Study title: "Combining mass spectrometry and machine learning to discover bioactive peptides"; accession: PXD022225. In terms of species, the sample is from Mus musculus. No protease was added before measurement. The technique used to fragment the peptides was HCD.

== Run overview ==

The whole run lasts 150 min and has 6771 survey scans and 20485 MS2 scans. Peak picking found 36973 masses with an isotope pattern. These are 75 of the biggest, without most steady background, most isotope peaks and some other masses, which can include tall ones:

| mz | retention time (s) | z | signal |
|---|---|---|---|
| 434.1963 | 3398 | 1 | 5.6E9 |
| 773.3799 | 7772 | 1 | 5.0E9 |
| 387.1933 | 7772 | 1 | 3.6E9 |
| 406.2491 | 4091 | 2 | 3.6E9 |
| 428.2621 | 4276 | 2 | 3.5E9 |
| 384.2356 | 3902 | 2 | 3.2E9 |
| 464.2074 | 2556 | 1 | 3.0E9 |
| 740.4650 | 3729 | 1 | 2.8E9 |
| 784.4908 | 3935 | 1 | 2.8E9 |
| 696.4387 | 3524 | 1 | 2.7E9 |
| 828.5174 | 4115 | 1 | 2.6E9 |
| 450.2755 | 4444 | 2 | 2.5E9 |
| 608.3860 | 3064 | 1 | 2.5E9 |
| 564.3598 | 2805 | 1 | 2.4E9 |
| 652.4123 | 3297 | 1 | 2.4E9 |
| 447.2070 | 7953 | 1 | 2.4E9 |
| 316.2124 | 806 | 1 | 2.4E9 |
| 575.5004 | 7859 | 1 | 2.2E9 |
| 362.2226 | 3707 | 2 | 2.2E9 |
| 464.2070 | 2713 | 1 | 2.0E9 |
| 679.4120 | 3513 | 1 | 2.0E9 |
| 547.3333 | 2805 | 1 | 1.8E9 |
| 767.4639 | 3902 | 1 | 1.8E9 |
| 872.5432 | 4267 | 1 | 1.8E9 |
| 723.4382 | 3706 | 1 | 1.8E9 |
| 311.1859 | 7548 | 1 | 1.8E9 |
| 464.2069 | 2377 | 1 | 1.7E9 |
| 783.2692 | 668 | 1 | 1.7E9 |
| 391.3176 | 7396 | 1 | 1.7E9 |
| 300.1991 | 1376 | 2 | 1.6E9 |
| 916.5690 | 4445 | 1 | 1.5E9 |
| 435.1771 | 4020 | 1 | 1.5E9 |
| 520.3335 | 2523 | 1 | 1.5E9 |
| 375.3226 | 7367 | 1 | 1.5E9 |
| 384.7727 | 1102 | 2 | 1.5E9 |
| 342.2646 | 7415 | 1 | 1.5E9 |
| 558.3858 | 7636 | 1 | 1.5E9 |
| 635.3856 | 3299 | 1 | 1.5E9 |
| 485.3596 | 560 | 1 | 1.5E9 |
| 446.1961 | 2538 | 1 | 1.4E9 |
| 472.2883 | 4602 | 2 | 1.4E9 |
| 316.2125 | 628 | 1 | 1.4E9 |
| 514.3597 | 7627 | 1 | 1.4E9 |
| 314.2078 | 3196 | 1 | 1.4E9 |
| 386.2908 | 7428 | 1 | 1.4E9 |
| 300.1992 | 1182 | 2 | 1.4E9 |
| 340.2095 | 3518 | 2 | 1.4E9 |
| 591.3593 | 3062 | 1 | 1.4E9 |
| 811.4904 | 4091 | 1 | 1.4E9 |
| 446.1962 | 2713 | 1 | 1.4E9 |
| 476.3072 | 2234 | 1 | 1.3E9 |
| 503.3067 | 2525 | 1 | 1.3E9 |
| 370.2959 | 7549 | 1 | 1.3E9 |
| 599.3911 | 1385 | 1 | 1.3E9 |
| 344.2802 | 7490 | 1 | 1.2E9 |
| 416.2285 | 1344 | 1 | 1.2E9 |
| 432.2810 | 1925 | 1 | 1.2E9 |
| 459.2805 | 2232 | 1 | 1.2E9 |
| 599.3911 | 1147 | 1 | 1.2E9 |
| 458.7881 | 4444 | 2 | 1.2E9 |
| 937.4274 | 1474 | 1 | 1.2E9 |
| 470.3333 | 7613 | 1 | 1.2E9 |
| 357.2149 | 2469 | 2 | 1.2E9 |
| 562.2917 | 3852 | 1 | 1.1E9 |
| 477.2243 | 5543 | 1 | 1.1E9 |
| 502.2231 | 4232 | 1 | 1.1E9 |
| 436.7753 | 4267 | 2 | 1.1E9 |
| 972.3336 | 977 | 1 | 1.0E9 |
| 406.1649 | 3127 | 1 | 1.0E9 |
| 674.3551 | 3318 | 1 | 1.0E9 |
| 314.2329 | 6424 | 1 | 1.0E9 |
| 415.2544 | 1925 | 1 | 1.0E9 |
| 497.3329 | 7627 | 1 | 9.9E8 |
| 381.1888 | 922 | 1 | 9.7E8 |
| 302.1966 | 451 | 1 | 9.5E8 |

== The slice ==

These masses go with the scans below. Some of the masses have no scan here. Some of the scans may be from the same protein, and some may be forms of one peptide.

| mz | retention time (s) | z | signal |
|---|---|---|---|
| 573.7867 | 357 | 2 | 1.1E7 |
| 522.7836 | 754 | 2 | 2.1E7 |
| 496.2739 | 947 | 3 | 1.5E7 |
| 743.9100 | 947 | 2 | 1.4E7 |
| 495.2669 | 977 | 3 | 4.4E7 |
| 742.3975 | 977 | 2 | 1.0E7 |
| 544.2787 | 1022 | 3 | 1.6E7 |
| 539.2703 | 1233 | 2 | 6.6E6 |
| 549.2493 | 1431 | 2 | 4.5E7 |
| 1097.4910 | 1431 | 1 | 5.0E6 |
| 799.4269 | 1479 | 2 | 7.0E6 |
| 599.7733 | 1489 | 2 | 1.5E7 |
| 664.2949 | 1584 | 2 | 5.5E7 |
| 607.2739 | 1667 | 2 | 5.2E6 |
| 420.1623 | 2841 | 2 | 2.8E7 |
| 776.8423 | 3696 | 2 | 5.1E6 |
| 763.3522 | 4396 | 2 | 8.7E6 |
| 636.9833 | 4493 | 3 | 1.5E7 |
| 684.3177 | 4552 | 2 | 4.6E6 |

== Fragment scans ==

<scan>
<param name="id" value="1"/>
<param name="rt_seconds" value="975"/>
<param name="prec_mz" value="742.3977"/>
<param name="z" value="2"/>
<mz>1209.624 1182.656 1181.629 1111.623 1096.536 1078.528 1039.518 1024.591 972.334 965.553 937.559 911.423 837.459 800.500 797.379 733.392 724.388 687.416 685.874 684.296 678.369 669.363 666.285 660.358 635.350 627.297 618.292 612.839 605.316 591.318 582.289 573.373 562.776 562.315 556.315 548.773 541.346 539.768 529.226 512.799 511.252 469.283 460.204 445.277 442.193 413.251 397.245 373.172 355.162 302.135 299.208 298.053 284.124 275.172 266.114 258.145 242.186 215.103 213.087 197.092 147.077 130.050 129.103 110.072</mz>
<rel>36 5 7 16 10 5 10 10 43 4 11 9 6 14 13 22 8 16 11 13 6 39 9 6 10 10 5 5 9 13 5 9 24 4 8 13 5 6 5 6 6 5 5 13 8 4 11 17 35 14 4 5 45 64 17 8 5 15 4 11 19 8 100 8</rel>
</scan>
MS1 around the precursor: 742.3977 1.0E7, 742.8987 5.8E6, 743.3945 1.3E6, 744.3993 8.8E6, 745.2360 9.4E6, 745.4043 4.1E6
Proposed sequence: [Acetyl]-ATSASSHLNKGIKQ
P(correct): 99%
Other candidates: none in contention
From: Glutamine synthetase (Glul, P15105)
Explained peaks:
y2: 275.172
b3-H2O: 284.124
b13 2+: 669.363
b12: 1209.624
b4-H2O: 355.162
precursor-H2O 2+: 733.392
y1: 147.077
b4: 373.172
y10: 1111.623
y6: 687.416
b2: 215.103
b3: 302.135
y7: 800.500
b11 2+: 548.773
b8: 797.379
b7: 684.296
y4: 445.277
y8: 937.559
y13 2+: 685.874
b2-H2O: 197.092
y9: 1024.591
y12 2+: 635.350
b11: 1096.536
b10: 1039.518
b7-H2O: 666.285
y5: 573.373
b12 2+: 605.316
b9: 911.423
y1-NH3: 130.050
immonium H: 110.072
y10 2+: 556.315
b5-H2O: 442.193
y2-NH3: 258.145
a12: 1181.629
b11-H2O 2+: 539.768
y9 2+: 512.799
b13-H2O 2+: 660.358
b11-H2O: 1078.528
internal IK: 242.186
b6-H2O: 529.226
b5: 460.204
y8 2+: 469.283
y11: 1182.656
internal LNKG: 413.251
internal KGI: 299.208

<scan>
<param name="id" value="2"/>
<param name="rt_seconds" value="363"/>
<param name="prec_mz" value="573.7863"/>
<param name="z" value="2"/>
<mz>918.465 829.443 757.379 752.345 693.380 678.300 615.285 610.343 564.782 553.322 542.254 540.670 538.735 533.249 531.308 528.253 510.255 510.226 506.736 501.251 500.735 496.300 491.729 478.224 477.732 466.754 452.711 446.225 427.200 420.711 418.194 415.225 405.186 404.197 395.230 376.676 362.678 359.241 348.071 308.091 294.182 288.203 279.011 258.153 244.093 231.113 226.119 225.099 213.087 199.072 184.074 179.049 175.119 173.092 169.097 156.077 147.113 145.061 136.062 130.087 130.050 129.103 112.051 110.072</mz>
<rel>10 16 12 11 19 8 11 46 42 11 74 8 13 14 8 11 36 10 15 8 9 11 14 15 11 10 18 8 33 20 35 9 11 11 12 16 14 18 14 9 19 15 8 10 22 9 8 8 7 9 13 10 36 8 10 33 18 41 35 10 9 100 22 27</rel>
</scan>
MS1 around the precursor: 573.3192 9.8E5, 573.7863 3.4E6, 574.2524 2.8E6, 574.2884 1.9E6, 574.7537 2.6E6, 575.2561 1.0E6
Proposed sequence: GRGGAESHTFK
P(correct): 99%
Other candidates: none in contention
From: Cysteine-rich protein 1 (Crip1, P63254)
Explained peaks:
y1-H2O: 129.103
precursor-H2O 2+: 564.782
b9-H2O 2+: 418.194
b9 2+: 427.200
immonium H: 110.072
y2: 294.182
y1: 147.113
b8 2+: 376.676
b10-H2O 2+: 491.729
y3: 395.230
b8: 752.345
b6: 528.253
b7: 615.285
y1-NH3: 130.087
b10 2+: 500.735

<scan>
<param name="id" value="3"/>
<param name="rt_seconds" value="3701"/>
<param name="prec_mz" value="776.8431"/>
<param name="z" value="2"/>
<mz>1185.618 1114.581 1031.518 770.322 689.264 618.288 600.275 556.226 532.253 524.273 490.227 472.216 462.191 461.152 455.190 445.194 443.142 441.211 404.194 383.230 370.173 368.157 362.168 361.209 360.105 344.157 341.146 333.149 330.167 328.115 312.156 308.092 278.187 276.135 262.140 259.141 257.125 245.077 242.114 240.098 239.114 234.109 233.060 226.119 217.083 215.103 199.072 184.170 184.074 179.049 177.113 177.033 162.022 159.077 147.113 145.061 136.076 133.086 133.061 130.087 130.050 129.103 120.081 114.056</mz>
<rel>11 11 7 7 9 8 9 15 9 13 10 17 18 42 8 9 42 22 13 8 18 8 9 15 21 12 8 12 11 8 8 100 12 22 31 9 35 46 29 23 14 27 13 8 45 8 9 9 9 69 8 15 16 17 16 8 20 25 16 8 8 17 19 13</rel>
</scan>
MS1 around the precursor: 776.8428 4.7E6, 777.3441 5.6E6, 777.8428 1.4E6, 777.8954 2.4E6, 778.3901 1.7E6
Proposed sequence: DEDTIDVFQQQTGG
P(correct): 99%
Other candidates: none in contention
From: Small ubiquitin-related modifier 2 (Sumo2, P61957) (or a close relative)
Explained peaks:
b2: 245.077
a2: 217.083
b4-H2O: 443.142
b4: 461.152
y3: 234.109
b3: 360.105
immonium F: 120.081
y5-H2O: 472.216
y2: 133.061
b5-H2O: 556.226
internal FQQ: 404.194
y4-H2O: 344.157
internal DTI: 330.167
y5: 490.227
internal DTID: 445.194
y4: 362.168
y6-H2O: 600.275
b6: 689.264
internal FQQQ: 532.253
internal DTI-H2O: 312.156
y6: 618.288
b7-H2O: 770.322

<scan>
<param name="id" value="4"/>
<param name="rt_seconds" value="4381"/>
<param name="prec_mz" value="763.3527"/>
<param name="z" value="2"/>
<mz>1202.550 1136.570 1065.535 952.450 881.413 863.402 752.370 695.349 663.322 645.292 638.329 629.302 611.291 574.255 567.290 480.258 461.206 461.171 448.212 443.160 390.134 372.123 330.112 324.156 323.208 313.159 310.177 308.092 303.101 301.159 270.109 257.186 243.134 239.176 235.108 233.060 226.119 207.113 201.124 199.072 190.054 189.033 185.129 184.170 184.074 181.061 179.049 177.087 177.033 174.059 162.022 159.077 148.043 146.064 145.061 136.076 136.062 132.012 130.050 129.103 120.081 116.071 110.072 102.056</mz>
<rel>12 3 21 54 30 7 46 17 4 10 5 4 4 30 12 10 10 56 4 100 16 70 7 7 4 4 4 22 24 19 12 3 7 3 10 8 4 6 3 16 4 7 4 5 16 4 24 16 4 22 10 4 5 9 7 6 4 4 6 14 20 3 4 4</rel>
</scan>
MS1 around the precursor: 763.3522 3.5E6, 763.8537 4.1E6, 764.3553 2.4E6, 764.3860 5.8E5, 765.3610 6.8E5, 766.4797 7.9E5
Proposed sequence: [Acetyl]-MESAIAEGGASRFSA
P(correct): 99%
Other candidates: none in contention
From: Eukaryotic translation initiation factor 4 gamma 2 (Eif4g2, Q62448)
Explained peaks:
b4-H2O: 443.160
b3-H2O: 372.123
b4: 461.171
y10: 952.450
y8: 752.370
b5: 574.255
y9: 881.413
b2: 303.101
b1: 174.059
y11: 1065.535
immonium F: 120.081
y7: 695.349
b3: 390.134
y2: 177.087
y5: 567.290
b12: 1202.550
internal FS: 235.108
y4: 480.258
b6: 645.292
a1: 146.064
y9-H2O: 863.402
y3: 324.156
internal FS-CO: 207.113
y6: 638.329
immonium E: 102.056
internal AI: 185.129
y2-H2O: 159.077
y12: 1136.570

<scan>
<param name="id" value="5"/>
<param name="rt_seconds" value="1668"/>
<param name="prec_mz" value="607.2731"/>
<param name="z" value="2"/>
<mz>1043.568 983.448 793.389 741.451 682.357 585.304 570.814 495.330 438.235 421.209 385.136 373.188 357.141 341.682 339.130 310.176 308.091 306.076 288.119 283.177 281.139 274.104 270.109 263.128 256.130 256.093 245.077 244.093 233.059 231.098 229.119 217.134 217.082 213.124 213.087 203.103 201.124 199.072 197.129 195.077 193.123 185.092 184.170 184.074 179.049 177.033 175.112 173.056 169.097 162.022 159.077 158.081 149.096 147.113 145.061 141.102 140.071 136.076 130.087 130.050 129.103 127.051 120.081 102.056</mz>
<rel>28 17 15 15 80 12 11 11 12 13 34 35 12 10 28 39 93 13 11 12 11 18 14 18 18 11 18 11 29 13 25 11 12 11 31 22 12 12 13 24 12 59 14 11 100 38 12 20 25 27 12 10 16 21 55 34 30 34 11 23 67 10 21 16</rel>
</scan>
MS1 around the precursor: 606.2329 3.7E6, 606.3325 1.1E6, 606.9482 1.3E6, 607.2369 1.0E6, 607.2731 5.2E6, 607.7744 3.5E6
Proposed sequence: ETGDEPFQYK
P(correct): 99%
Other candidates: none in contention
From: Glutamine synthetase (Glul, P15105)
Explained peaks:
y5: 682.357
y1-H2O: 129.103
y2: 310.176
internal PFQ: 373.188
immonium Y: 136.076
b4-H2O: 385.136
b2-H2O: 213.087
a2: 203.103
y1: 147.113
immonium F: 120.081
internal TGD: 274.104
y8: 983.448
a1: 102.056
y6-H2O: 793.389
b3-H2O: 270.109
y3-NH3: 421.209
b2: 231.098
y3: 438.235
y4: 585.304
b3: 288.119
internal TGD-H2O: 256.093
y1-NH3: 130.087
y5 2+: 341.682

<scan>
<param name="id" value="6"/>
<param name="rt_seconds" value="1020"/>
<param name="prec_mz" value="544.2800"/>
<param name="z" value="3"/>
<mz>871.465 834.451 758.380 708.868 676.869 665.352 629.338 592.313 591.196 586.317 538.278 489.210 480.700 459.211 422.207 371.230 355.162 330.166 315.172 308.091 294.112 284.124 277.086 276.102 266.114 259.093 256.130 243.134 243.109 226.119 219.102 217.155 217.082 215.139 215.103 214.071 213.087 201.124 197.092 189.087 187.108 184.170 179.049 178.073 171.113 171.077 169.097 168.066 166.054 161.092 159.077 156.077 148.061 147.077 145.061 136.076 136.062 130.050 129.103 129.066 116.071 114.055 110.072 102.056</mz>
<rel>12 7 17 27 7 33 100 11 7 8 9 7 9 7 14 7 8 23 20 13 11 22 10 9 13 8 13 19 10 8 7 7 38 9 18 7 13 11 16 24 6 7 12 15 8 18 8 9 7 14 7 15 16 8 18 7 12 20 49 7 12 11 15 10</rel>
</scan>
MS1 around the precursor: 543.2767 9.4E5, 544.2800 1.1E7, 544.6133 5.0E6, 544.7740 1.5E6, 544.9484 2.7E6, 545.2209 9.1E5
Relative to scan 1, this peptide measures about 147.04 Da heavier. The peaks in common include that scan's b2. Shifted by that mass, divided by the ion's charge: scan 1's y1 to 294.112 (y2 here), y2 to 422.207 (y3 here), y4 to 592.313 (y5 here), y6 to 834.451 (y7 here), y9 2+ to 586.317 (y10 2+ here).
Proposed sequence: [Acetyl]-ATSASSHLNKGIKQM[Oxidation]
P(correct): 99%
Other candidates: none in contention
From: Glutamine synthetase (Glul, P15105)
Explained peaks:
y12 2+: 665.352
y13 2+: 708.868
b3-H2O: 284.124
b2: 215.103
b2-H2O: 197.092
immonium H: 110.072
y3: 422.207
y5: 592.313
b1: 114.055
y2: 294.112
y2-NH3: 277.086
y1-CH4SO: 102.056
y2-H2O: 276.102
precursor-H2O 3+: 538.278
b4-H2O: 355.162
y10 2+: 586.317
y1: 166.054
y7: 834.451
y13-CH4SO 2+: 676.869
a2: 187.108

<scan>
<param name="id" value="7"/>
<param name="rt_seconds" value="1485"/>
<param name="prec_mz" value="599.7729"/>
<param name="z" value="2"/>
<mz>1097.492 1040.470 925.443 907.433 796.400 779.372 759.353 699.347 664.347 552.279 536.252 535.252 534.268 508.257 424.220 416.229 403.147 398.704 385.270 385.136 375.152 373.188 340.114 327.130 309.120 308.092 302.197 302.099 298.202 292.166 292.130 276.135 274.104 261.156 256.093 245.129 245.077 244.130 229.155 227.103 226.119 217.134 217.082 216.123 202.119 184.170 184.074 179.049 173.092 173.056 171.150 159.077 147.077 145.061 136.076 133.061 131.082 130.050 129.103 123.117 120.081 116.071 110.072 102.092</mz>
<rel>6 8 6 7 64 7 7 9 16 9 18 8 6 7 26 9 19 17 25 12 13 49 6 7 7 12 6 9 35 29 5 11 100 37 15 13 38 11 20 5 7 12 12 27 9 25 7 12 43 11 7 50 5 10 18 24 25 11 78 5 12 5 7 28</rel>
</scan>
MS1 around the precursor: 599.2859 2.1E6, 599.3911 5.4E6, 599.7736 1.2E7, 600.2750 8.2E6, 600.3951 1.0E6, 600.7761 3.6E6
Proposed sequence: TGDEPFQYKN
P(correct): 99%
Other candidates: none in contention
From: Glutamine synthetase (Glul, P15105)
Explained peaks:
b3: 274.104
y6: 796.400
b2: 159.077
internal PFQ: 373.188
internal DE: 245.077
y2: 261.156
internal YK: 292.166
y3: 424.220
a2: 131.082
y1: 133.061
b4: 403.147
internal PFQY: 536.252
immonium Y: 136.076
y6 2+: 398.704
internal PFQYK: 664.347
b3-H2O: 256.093
a4: 375.152
internal PF: 245.129
internal PF-CO: 217.134
b4-H2O: 385.136
immonium F: 120.081
internal DE-CO: 217.082
y2-NH3: 244.130
internal GD: 173.056
internal FQ: 276.135
internal GD-CO: 145.061
internal GDE: 302.099
y4: 552.279
y5: 699.347
y8: 1040.470
y4-NH3: 535.252
y6-NH3: 779.372
y7-H2O: 907.433
y4-H2O: 534.268
y9: 1097.492
y7: 925.443
internal QY: 292.130
internal EP: 227.103

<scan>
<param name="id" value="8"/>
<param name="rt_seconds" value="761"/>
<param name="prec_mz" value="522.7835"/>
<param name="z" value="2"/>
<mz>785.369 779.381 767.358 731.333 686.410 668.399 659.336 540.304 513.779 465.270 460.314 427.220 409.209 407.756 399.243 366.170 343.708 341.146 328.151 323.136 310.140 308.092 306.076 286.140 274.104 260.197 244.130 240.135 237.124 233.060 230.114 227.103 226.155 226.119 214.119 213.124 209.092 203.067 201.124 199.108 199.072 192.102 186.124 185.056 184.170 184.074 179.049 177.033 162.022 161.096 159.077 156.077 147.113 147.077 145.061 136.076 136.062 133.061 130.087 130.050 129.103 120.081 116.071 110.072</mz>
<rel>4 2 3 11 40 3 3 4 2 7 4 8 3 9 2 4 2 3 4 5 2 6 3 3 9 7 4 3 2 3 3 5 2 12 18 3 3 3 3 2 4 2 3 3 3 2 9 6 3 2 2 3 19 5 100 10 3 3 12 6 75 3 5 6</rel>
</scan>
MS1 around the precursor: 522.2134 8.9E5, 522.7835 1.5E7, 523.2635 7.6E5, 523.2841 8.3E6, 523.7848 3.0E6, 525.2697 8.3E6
Proposed sequence: DDKPETVIK
P(correct): 99%
Other candidates: none in contention
From: GTP:AMP phosphotransferase AK3, mitochondrial (Ak3, Q9WTP7)
Explained peaks:
y1-H2O: 129.103
y6: 686.410
y1: 147.113
y1-NH3: 130.087
y7 2+: 407.756
internal PETV: 427.220
y8 2+: 465.270
y2: 260.197
b7: 785.369
internal PET: 328.151
y4: 460.314
internal PETVI: 540.304
b3-H2O: 341.146
b7-H2O: 767.358
a2: 203.067
y6-H2O: 668.399
precursor-H2O 2+: 513.779
internal PET-H2O: 310.140
y7-NH3 2+: 399.243
y6 2+: 343.708

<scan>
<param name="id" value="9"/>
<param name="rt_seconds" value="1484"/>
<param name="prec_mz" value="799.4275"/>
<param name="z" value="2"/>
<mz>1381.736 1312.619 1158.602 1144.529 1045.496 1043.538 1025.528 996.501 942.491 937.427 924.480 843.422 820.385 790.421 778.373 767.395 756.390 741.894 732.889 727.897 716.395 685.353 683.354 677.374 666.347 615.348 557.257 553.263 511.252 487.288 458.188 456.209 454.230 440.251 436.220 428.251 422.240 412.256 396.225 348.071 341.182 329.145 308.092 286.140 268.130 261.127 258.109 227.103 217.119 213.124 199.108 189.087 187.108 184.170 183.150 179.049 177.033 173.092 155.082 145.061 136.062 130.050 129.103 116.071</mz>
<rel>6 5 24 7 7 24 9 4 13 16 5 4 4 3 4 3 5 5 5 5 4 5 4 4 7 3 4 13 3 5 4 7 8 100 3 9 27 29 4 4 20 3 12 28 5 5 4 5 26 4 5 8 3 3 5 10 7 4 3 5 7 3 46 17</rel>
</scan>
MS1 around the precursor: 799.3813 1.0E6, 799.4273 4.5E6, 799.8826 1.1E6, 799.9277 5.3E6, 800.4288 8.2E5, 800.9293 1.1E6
Proposed sequence: [Gln->pyro-Glu]-QTKVPETTQKASVTP
P(correct): 99%
Other candidates: none in contention
From: GTP:AMP phosphotransferase AK3, mitochondrial (Ak3, Q9WTP7)
Explained peaks:
b4: 440.251
a4: 412.256
b4-H2O: 422.240
y2: 217.119
y11: 1158.602
y10-H2O: 1043.538
b3: 341.182
y1: 116.071
b6: 666.347
b13: 1381.736
b14 2+: 741.894
b14-H2O 2+: 732.889
internal PETTQK: 685.353
y2-H2O: 199.108
internal PE: 227.103
b9: 996.501
internal PETTQ: 557.257
b7: 767.395
precursor-H2O 2+: 790.421
internal SV: 187.108

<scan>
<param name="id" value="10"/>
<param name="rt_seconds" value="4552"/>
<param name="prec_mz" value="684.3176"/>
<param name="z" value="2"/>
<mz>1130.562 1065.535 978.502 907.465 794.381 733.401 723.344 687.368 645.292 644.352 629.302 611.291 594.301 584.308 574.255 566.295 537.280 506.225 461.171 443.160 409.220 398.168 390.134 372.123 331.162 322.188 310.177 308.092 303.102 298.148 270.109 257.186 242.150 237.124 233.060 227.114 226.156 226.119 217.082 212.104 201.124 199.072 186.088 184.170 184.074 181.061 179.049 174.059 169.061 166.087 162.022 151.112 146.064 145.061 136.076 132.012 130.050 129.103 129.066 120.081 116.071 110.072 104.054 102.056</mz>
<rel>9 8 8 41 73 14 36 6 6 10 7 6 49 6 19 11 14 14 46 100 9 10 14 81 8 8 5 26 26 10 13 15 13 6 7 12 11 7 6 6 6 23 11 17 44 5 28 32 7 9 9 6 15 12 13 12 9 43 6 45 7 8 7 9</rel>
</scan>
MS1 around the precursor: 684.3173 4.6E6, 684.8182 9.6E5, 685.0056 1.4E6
Relative to scan 4, this peptide measures about 158.07 Da lighter. Shared peaks include scan 4's b1, b2, b3, b4, b5 and b6. Shifted by that mass: scan 4's y3 to 166.087 (y1 here), y4 to 322.188 (y2 here), y5 to 409.220 (y3 here), y7 to 537.280 (y5 here), y8 to 594.301 (y6 here).
Proposed sequence: [Acetyl]-MESAIAEGGASRF
P(correct): 99%
Other candidates: none in contention
From: Eukaryotic translation initiation factor 4 gamma 2 (Eif4g2, Q62448)
Explained peaks:
b4-H2O: 443.160
b3-H2O: 372.123
y8: 794.381
y6: 594.301
b4: 461.171
immonium F: 120.081
y9: 907.465
y7: 723.344
b1: 174.059
b2: 303.102
internal ES-H2O: 199.072
b5: 574.255
a1: 146.064
b3: 390.134
y5: 537.280
internal GGA: 186.088
y1: 166.087
immonium E: 102.056
y3: 409.220
y10: 978.502
y2: 322.188
y11: 1065.535
immonium M: 104.054
internal ES: 217.082
internal GA: 129.066
b6: 645.292

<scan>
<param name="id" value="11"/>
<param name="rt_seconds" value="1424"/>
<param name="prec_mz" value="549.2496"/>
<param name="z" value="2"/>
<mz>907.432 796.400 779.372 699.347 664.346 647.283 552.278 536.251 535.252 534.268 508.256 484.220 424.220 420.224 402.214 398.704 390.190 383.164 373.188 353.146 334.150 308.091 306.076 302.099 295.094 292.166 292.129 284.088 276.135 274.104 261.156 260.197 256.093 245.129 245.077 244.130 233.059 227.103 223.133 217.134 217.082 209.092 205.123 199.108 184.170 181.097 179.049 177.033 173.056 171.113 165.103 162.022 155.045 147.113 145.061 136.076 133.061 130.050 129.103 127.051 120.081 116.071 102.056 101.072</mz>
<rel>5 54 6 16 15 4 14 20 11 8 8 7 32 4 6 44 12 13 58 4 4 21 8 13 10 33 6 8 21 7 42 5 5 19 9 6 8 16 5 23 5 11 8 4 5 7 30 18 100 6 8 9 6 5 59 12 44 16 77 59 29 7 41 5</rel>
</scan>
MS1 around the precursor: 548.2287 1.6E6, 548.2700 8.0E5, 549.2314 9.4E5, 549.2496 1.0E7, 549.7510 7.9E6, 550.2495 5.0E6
Relative to scan 7, the neutral mass is about 101.05 Da lighter. Shared peaks include scan 7's y1, y2, y3, y4, y5, y6 and y6 2+. Moved by the same mass: that scan's b3 to 173.056 (b2 here), b4 to 302.099 (b3 here).
Proposed sequence: GDEPFQYKN
P(correct): 99%
Other candidates: none in contention
From: Glutamine synthetase (Glul, P15105)
Explained peaks:
b2: 173.056
a2: 145.061
internal PFQ: 373.188
y6: 796.400
y1: 133.061
y6 2+: 398.704
y2: 261.156
immonium E: 102.056
internal YK: 292.166
y3: 424.220
immonium F: 120.081
internal PF-CO: 217.134
internal FQ: 276.135
internal PFQY: 536.251
internal PF: 245.129
y5: 699.347
internal EP: 227.103
internal PFQYK: 664.346
y4: 552.278
b3: 302.099
immonium Y: 136.076
y6-NH3 2+: 390.190
y4-NH3: 535.252
internal EP-H2O: 209.092
internal DE: 245.077
b3-H2O: 284.088
y4-H2O: 534.268
a3: 274.104
y2-NH3: 244.130
internal QY: 292.129
y6-NH3: 779.372
b2-H2O: 155.045
internal DE-CO: 217.082
y7-H2O: 907.432
immonium Q: 101.072
internal EP-CO: 199.108
internal QYK: 420.224

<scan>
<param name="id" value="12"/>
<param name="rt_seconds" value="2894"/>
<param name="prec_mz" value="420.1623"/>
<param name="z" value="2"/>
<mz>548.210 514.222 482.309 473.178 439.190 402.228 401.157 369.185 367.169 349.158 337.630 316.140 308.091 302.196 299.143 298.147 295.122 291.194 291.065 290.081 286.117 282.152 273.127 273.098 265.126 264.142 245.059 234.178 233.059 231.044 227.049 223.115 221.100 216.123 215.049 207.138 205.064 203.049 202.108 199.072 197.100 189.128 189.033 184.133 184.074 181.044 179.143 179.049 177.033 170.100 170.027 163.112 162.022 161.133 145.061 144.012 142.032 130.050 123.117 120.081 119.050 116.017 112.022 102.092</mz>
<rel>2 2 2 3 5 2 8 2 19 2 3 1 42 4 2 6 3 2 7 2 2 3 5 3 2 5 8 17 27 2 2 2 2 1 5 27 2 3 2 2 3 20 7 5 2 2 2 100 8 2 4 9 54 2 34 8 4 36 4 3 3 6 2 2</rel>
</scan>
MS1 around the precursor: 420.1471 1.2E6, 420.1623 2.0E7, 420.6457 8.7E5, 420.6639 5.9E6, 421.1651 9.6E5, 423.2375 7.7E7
Proposed sequence: not identified

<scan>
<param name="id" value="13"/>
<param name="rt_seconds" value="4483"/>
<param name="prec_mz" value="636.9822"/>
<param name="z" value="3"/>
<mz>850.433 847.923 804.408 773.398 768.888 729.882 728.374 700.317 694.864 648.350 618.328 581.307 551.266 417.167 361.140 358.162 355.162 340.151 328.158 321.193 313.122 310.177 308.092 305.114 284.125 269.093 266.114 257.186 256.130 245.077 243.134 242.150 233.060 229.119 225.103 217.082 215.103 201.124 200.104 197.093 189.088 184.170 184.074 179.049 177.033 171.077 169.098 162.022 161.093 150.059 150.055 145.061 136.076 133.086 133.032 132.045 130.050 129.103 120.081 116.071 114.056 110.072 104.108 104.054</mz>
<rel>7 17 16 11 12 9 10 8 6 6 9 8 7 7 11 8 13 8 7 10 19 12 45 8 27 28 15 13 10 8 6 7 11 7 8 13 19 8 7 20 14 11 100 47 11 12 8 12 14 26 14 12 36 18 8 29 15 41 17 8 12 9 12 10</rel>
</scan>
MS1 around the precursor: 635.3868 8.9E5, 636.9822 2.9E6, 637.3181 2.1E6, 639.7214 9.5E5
Relative to scan 1, this peptide measures about 425.14 Da heavier. Shared peaks include scan 1's b2. Shifted by that mass, divided by the ion's charge: that scan's y2 to 700.317 (y5 here), y10 2+ to 768.888 (y13 2+ here), y12 2+ to 847.923 (y15 2+ here).
Proposed sequence: [Acetyl]-ATSASSHLNKGIKQMYM
P(correct): 90%
Other candidates: none in contention
From: Glutamine synthetase (Glul, P15105)
Explained peaks:
immonium Y: 136.076
b3-H2O: 284.125
y1: 150.059
b2-H2O: 197.093
b2: 215.103
y2: 313.122
y15 2+: 847.923
y14 2+: 804.408
b4-H2O: 355.162
y13 2+: 768.888
b1: 114.056
immonium M: 104.054
immonium H: 110.072
y5: 700.317
internal KQMY: 551.266

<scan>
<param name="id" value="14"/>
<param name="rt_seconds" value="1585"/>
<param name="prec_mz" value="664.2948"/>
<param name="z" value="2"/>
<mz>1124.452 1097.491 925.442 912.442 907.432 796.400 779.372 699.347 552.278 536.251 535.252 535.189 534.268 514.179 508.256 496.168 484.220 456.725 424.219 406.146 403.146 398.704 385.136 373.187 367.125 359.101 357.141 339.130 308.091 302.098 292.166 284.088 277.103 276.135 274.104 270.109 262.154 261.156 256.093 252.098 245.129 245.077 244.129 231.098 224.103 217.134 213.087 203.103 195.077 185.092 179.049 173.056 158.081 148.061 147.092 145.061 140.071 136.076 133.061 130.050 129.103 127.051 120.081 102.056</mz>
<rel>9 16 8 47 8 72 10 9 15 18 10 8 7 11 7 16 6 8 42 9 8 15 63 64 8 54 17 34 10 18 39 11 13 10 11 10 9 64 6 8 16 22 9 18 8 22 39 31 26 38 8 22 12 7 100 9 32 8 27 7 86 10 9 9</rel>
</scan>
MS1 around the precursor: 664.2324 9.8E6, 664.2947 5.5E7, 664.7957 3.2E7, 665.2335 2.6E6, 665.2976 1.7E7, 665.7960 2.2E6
Compared with scan 5, the neutral mass is about 114.04 Da heavier. Recurring here: scan 5's b2. Shifted by that mass: scan 5's y1 to 261.156 (y2 here), y2 to 424.219 (y3 here), y3 to 552.278 (y4 here), y4 to 699.347 (y5 here), y5 to 796.400 (y6 here).
Proposed sequence: ETGDEPFQYKN
P(correct): 99%
Other candidates: none in contention
From: Glutamine synthetase (Glul, P15105)
Explained peaks:
y6: 796.400
y2: 261.156
internal PFQ: 373.187
b4-H2O: 385.136
y3: 424.219
b2-H2O: 213.087
a2: 203.103
y1: 133.061
internal PFQY: 536.251
b2: 231.098
internal GDE: 302.098
y9: 1097.491
y6 2+: 398.704
y4: 552.278
b5-H2O: 514.179
internal TGD: 274.104
internal GDE-H2O: 284.088
b3-H2O: 270.109
y4-NH3: 535.252
y6-NH3: 779.372
y2-NH3: 244.129
a1: 102.056
y5: 699.347
immonium F: 120.081
y7-H2O: 907.432
b4: 403.146
y7: 925.442
immonium Y: 136.076
y4-H2O: 534.268
internal TGD-H2O: 256.093

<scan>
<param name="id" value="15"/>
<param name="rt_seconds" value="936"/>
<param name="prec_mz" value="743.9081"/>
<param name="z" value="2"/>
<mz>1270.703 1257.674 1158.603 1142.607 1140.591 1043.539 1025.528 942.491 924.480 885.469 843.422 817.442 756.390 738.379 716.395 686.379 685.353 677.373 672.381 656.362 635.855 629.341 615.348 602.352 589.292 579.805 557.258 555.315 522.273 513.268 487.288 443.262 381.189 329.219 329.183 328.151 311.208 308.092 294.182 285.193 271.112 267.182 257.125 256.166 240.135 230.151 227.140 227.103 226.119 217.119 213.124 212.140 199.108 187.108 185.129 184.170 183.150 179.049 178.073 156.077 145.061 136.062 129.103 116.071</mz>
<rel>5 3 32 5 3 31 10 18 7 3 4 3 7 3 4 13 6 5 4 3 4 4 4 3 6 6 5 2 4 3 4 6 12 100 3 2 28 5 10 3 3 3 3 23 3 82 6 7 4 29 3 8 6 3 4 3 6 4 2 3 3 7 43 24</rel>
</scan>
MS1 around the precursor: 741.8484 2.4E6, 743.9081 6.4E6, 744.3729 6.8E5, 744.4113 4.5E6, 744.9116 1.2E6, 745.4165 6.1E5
Against scan 9, this peptide measures about 111.04 Da lighter. The peaks in common include that scan's y1, y2 and y11. Shifted by that mass: scan 9's b3 to 230.151 (b2 here), b4 to 329.219 (b3 here), b6 to 555.315 (b5 here), b7 to 656.362 (b6 here), b9 to 885.469 (b8 here).
Proposed sequence: TKVPETTQKASVTP
P(correct): 95%
Other candidates: none in contention
From: GTP:AMP phosphotransferase AK3, mitochondrial (Ak3, Q9WTP7)
Explained peaks:
b3: 329.219
b2: 230.151
y11: 1158.603
y10-H2O: 1043.539
y2: 217.119
b3-H2O: 311.208
y1: 116.071
b13 2+: 686.379
b2-H2O: 212.140
internal PE: 227.103
y11 2+: 579.805
internal PETTQK: 685.353
y2-H2O: 199.108
internal PETTQ: 557.258
b12: 1270.703
b13-H2O 2+: 677.373
y10-H2O 2+: 522.273
b12 2+: 635.855
y12 2+: 629.341
b2-NH3: 213.124
y11-H2O: 1140.591
b8: 885.469
internal SV: 187.108
y6: 602.352
y12: 1257.674
b6: 656.362
b5: 555.315
internal PET: 328.151

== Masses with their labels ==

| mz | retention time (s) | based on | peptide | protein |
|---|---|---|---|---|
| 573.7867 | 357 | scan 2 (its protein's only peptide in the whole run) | GRGGAESHTFK | Crip1 (rests on one peptide) |
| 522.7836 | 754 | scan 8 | DDKPETVIK | Ak3 |
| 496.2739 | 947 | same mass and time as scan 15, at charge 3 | TKVPETTQKASVTP | Ak3 |
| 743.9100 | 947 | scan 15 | TKVPETTQKASVTP | Ak3 |
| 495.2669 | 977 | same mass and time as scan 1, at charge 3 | [Acetyl]-ATSASSHLNKGIKQ | Glul |
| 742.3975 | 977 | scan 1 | [Acetyl]-ATSASSHLNKGIKQ | Glul |
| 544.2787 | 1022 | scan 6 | [Acetyl]-ATSASSHLNKGIKQM[Oxidation] | Glul |
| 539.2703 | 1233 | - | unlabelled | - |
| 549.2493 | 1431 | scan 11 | GDEPFQYKN | Glul |
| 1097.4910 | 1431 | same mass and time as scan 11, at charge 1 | GDEPFQYKN | Glul |
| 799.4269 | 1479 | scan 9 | [Gln->pyro-Glu]-QTKVPETTQKASVTP | Ak3 |
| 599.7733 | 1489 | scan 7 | TGDEPFQYKN | Glul |
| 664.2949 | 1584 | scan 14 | ETGDEPFQYKN | Glul |
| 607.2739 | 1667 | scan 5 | ETGDEPFQYK | Glul |
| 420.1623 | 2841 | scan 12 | unlabelled | - |
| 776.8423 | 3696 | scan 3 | DEDTIDVFQQQTGG | Sumo2 (or a close relative) |
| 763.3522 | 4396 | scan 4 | [Acetyl]-MESAIAEGGASRFSA | Eif4g2 |
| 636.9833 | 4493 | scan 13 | [Acetyl]-ATSASSHLNKGIKQMYM | Glul |
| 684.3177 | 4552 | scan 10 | [Acetyl]-MESAIAEGGASRF | Eif4g2 |

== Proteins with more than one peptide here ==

- Scans 1, 5, 6, 7, 11, 13 and 14: 7 peptides of Glutamine synthetase (Glul, P15105). These scans cover residues 2-18 and 363-373 of its 373 residues.
- Scans 4 and 10: 2 peptides of Eukaryotic translation initiation factor 4 gamma 2 (Eif4g2, Q62448). These scans cover residues 1-15 of its 906 residues.
- Scans 8, 9 and 15: 3 peptides of GTP:AMP phosphotransferase AK3, mitochondrial (Ak3, Q9WTP7). These scans cover residues 163-171 and 213-227 of its 227 residues.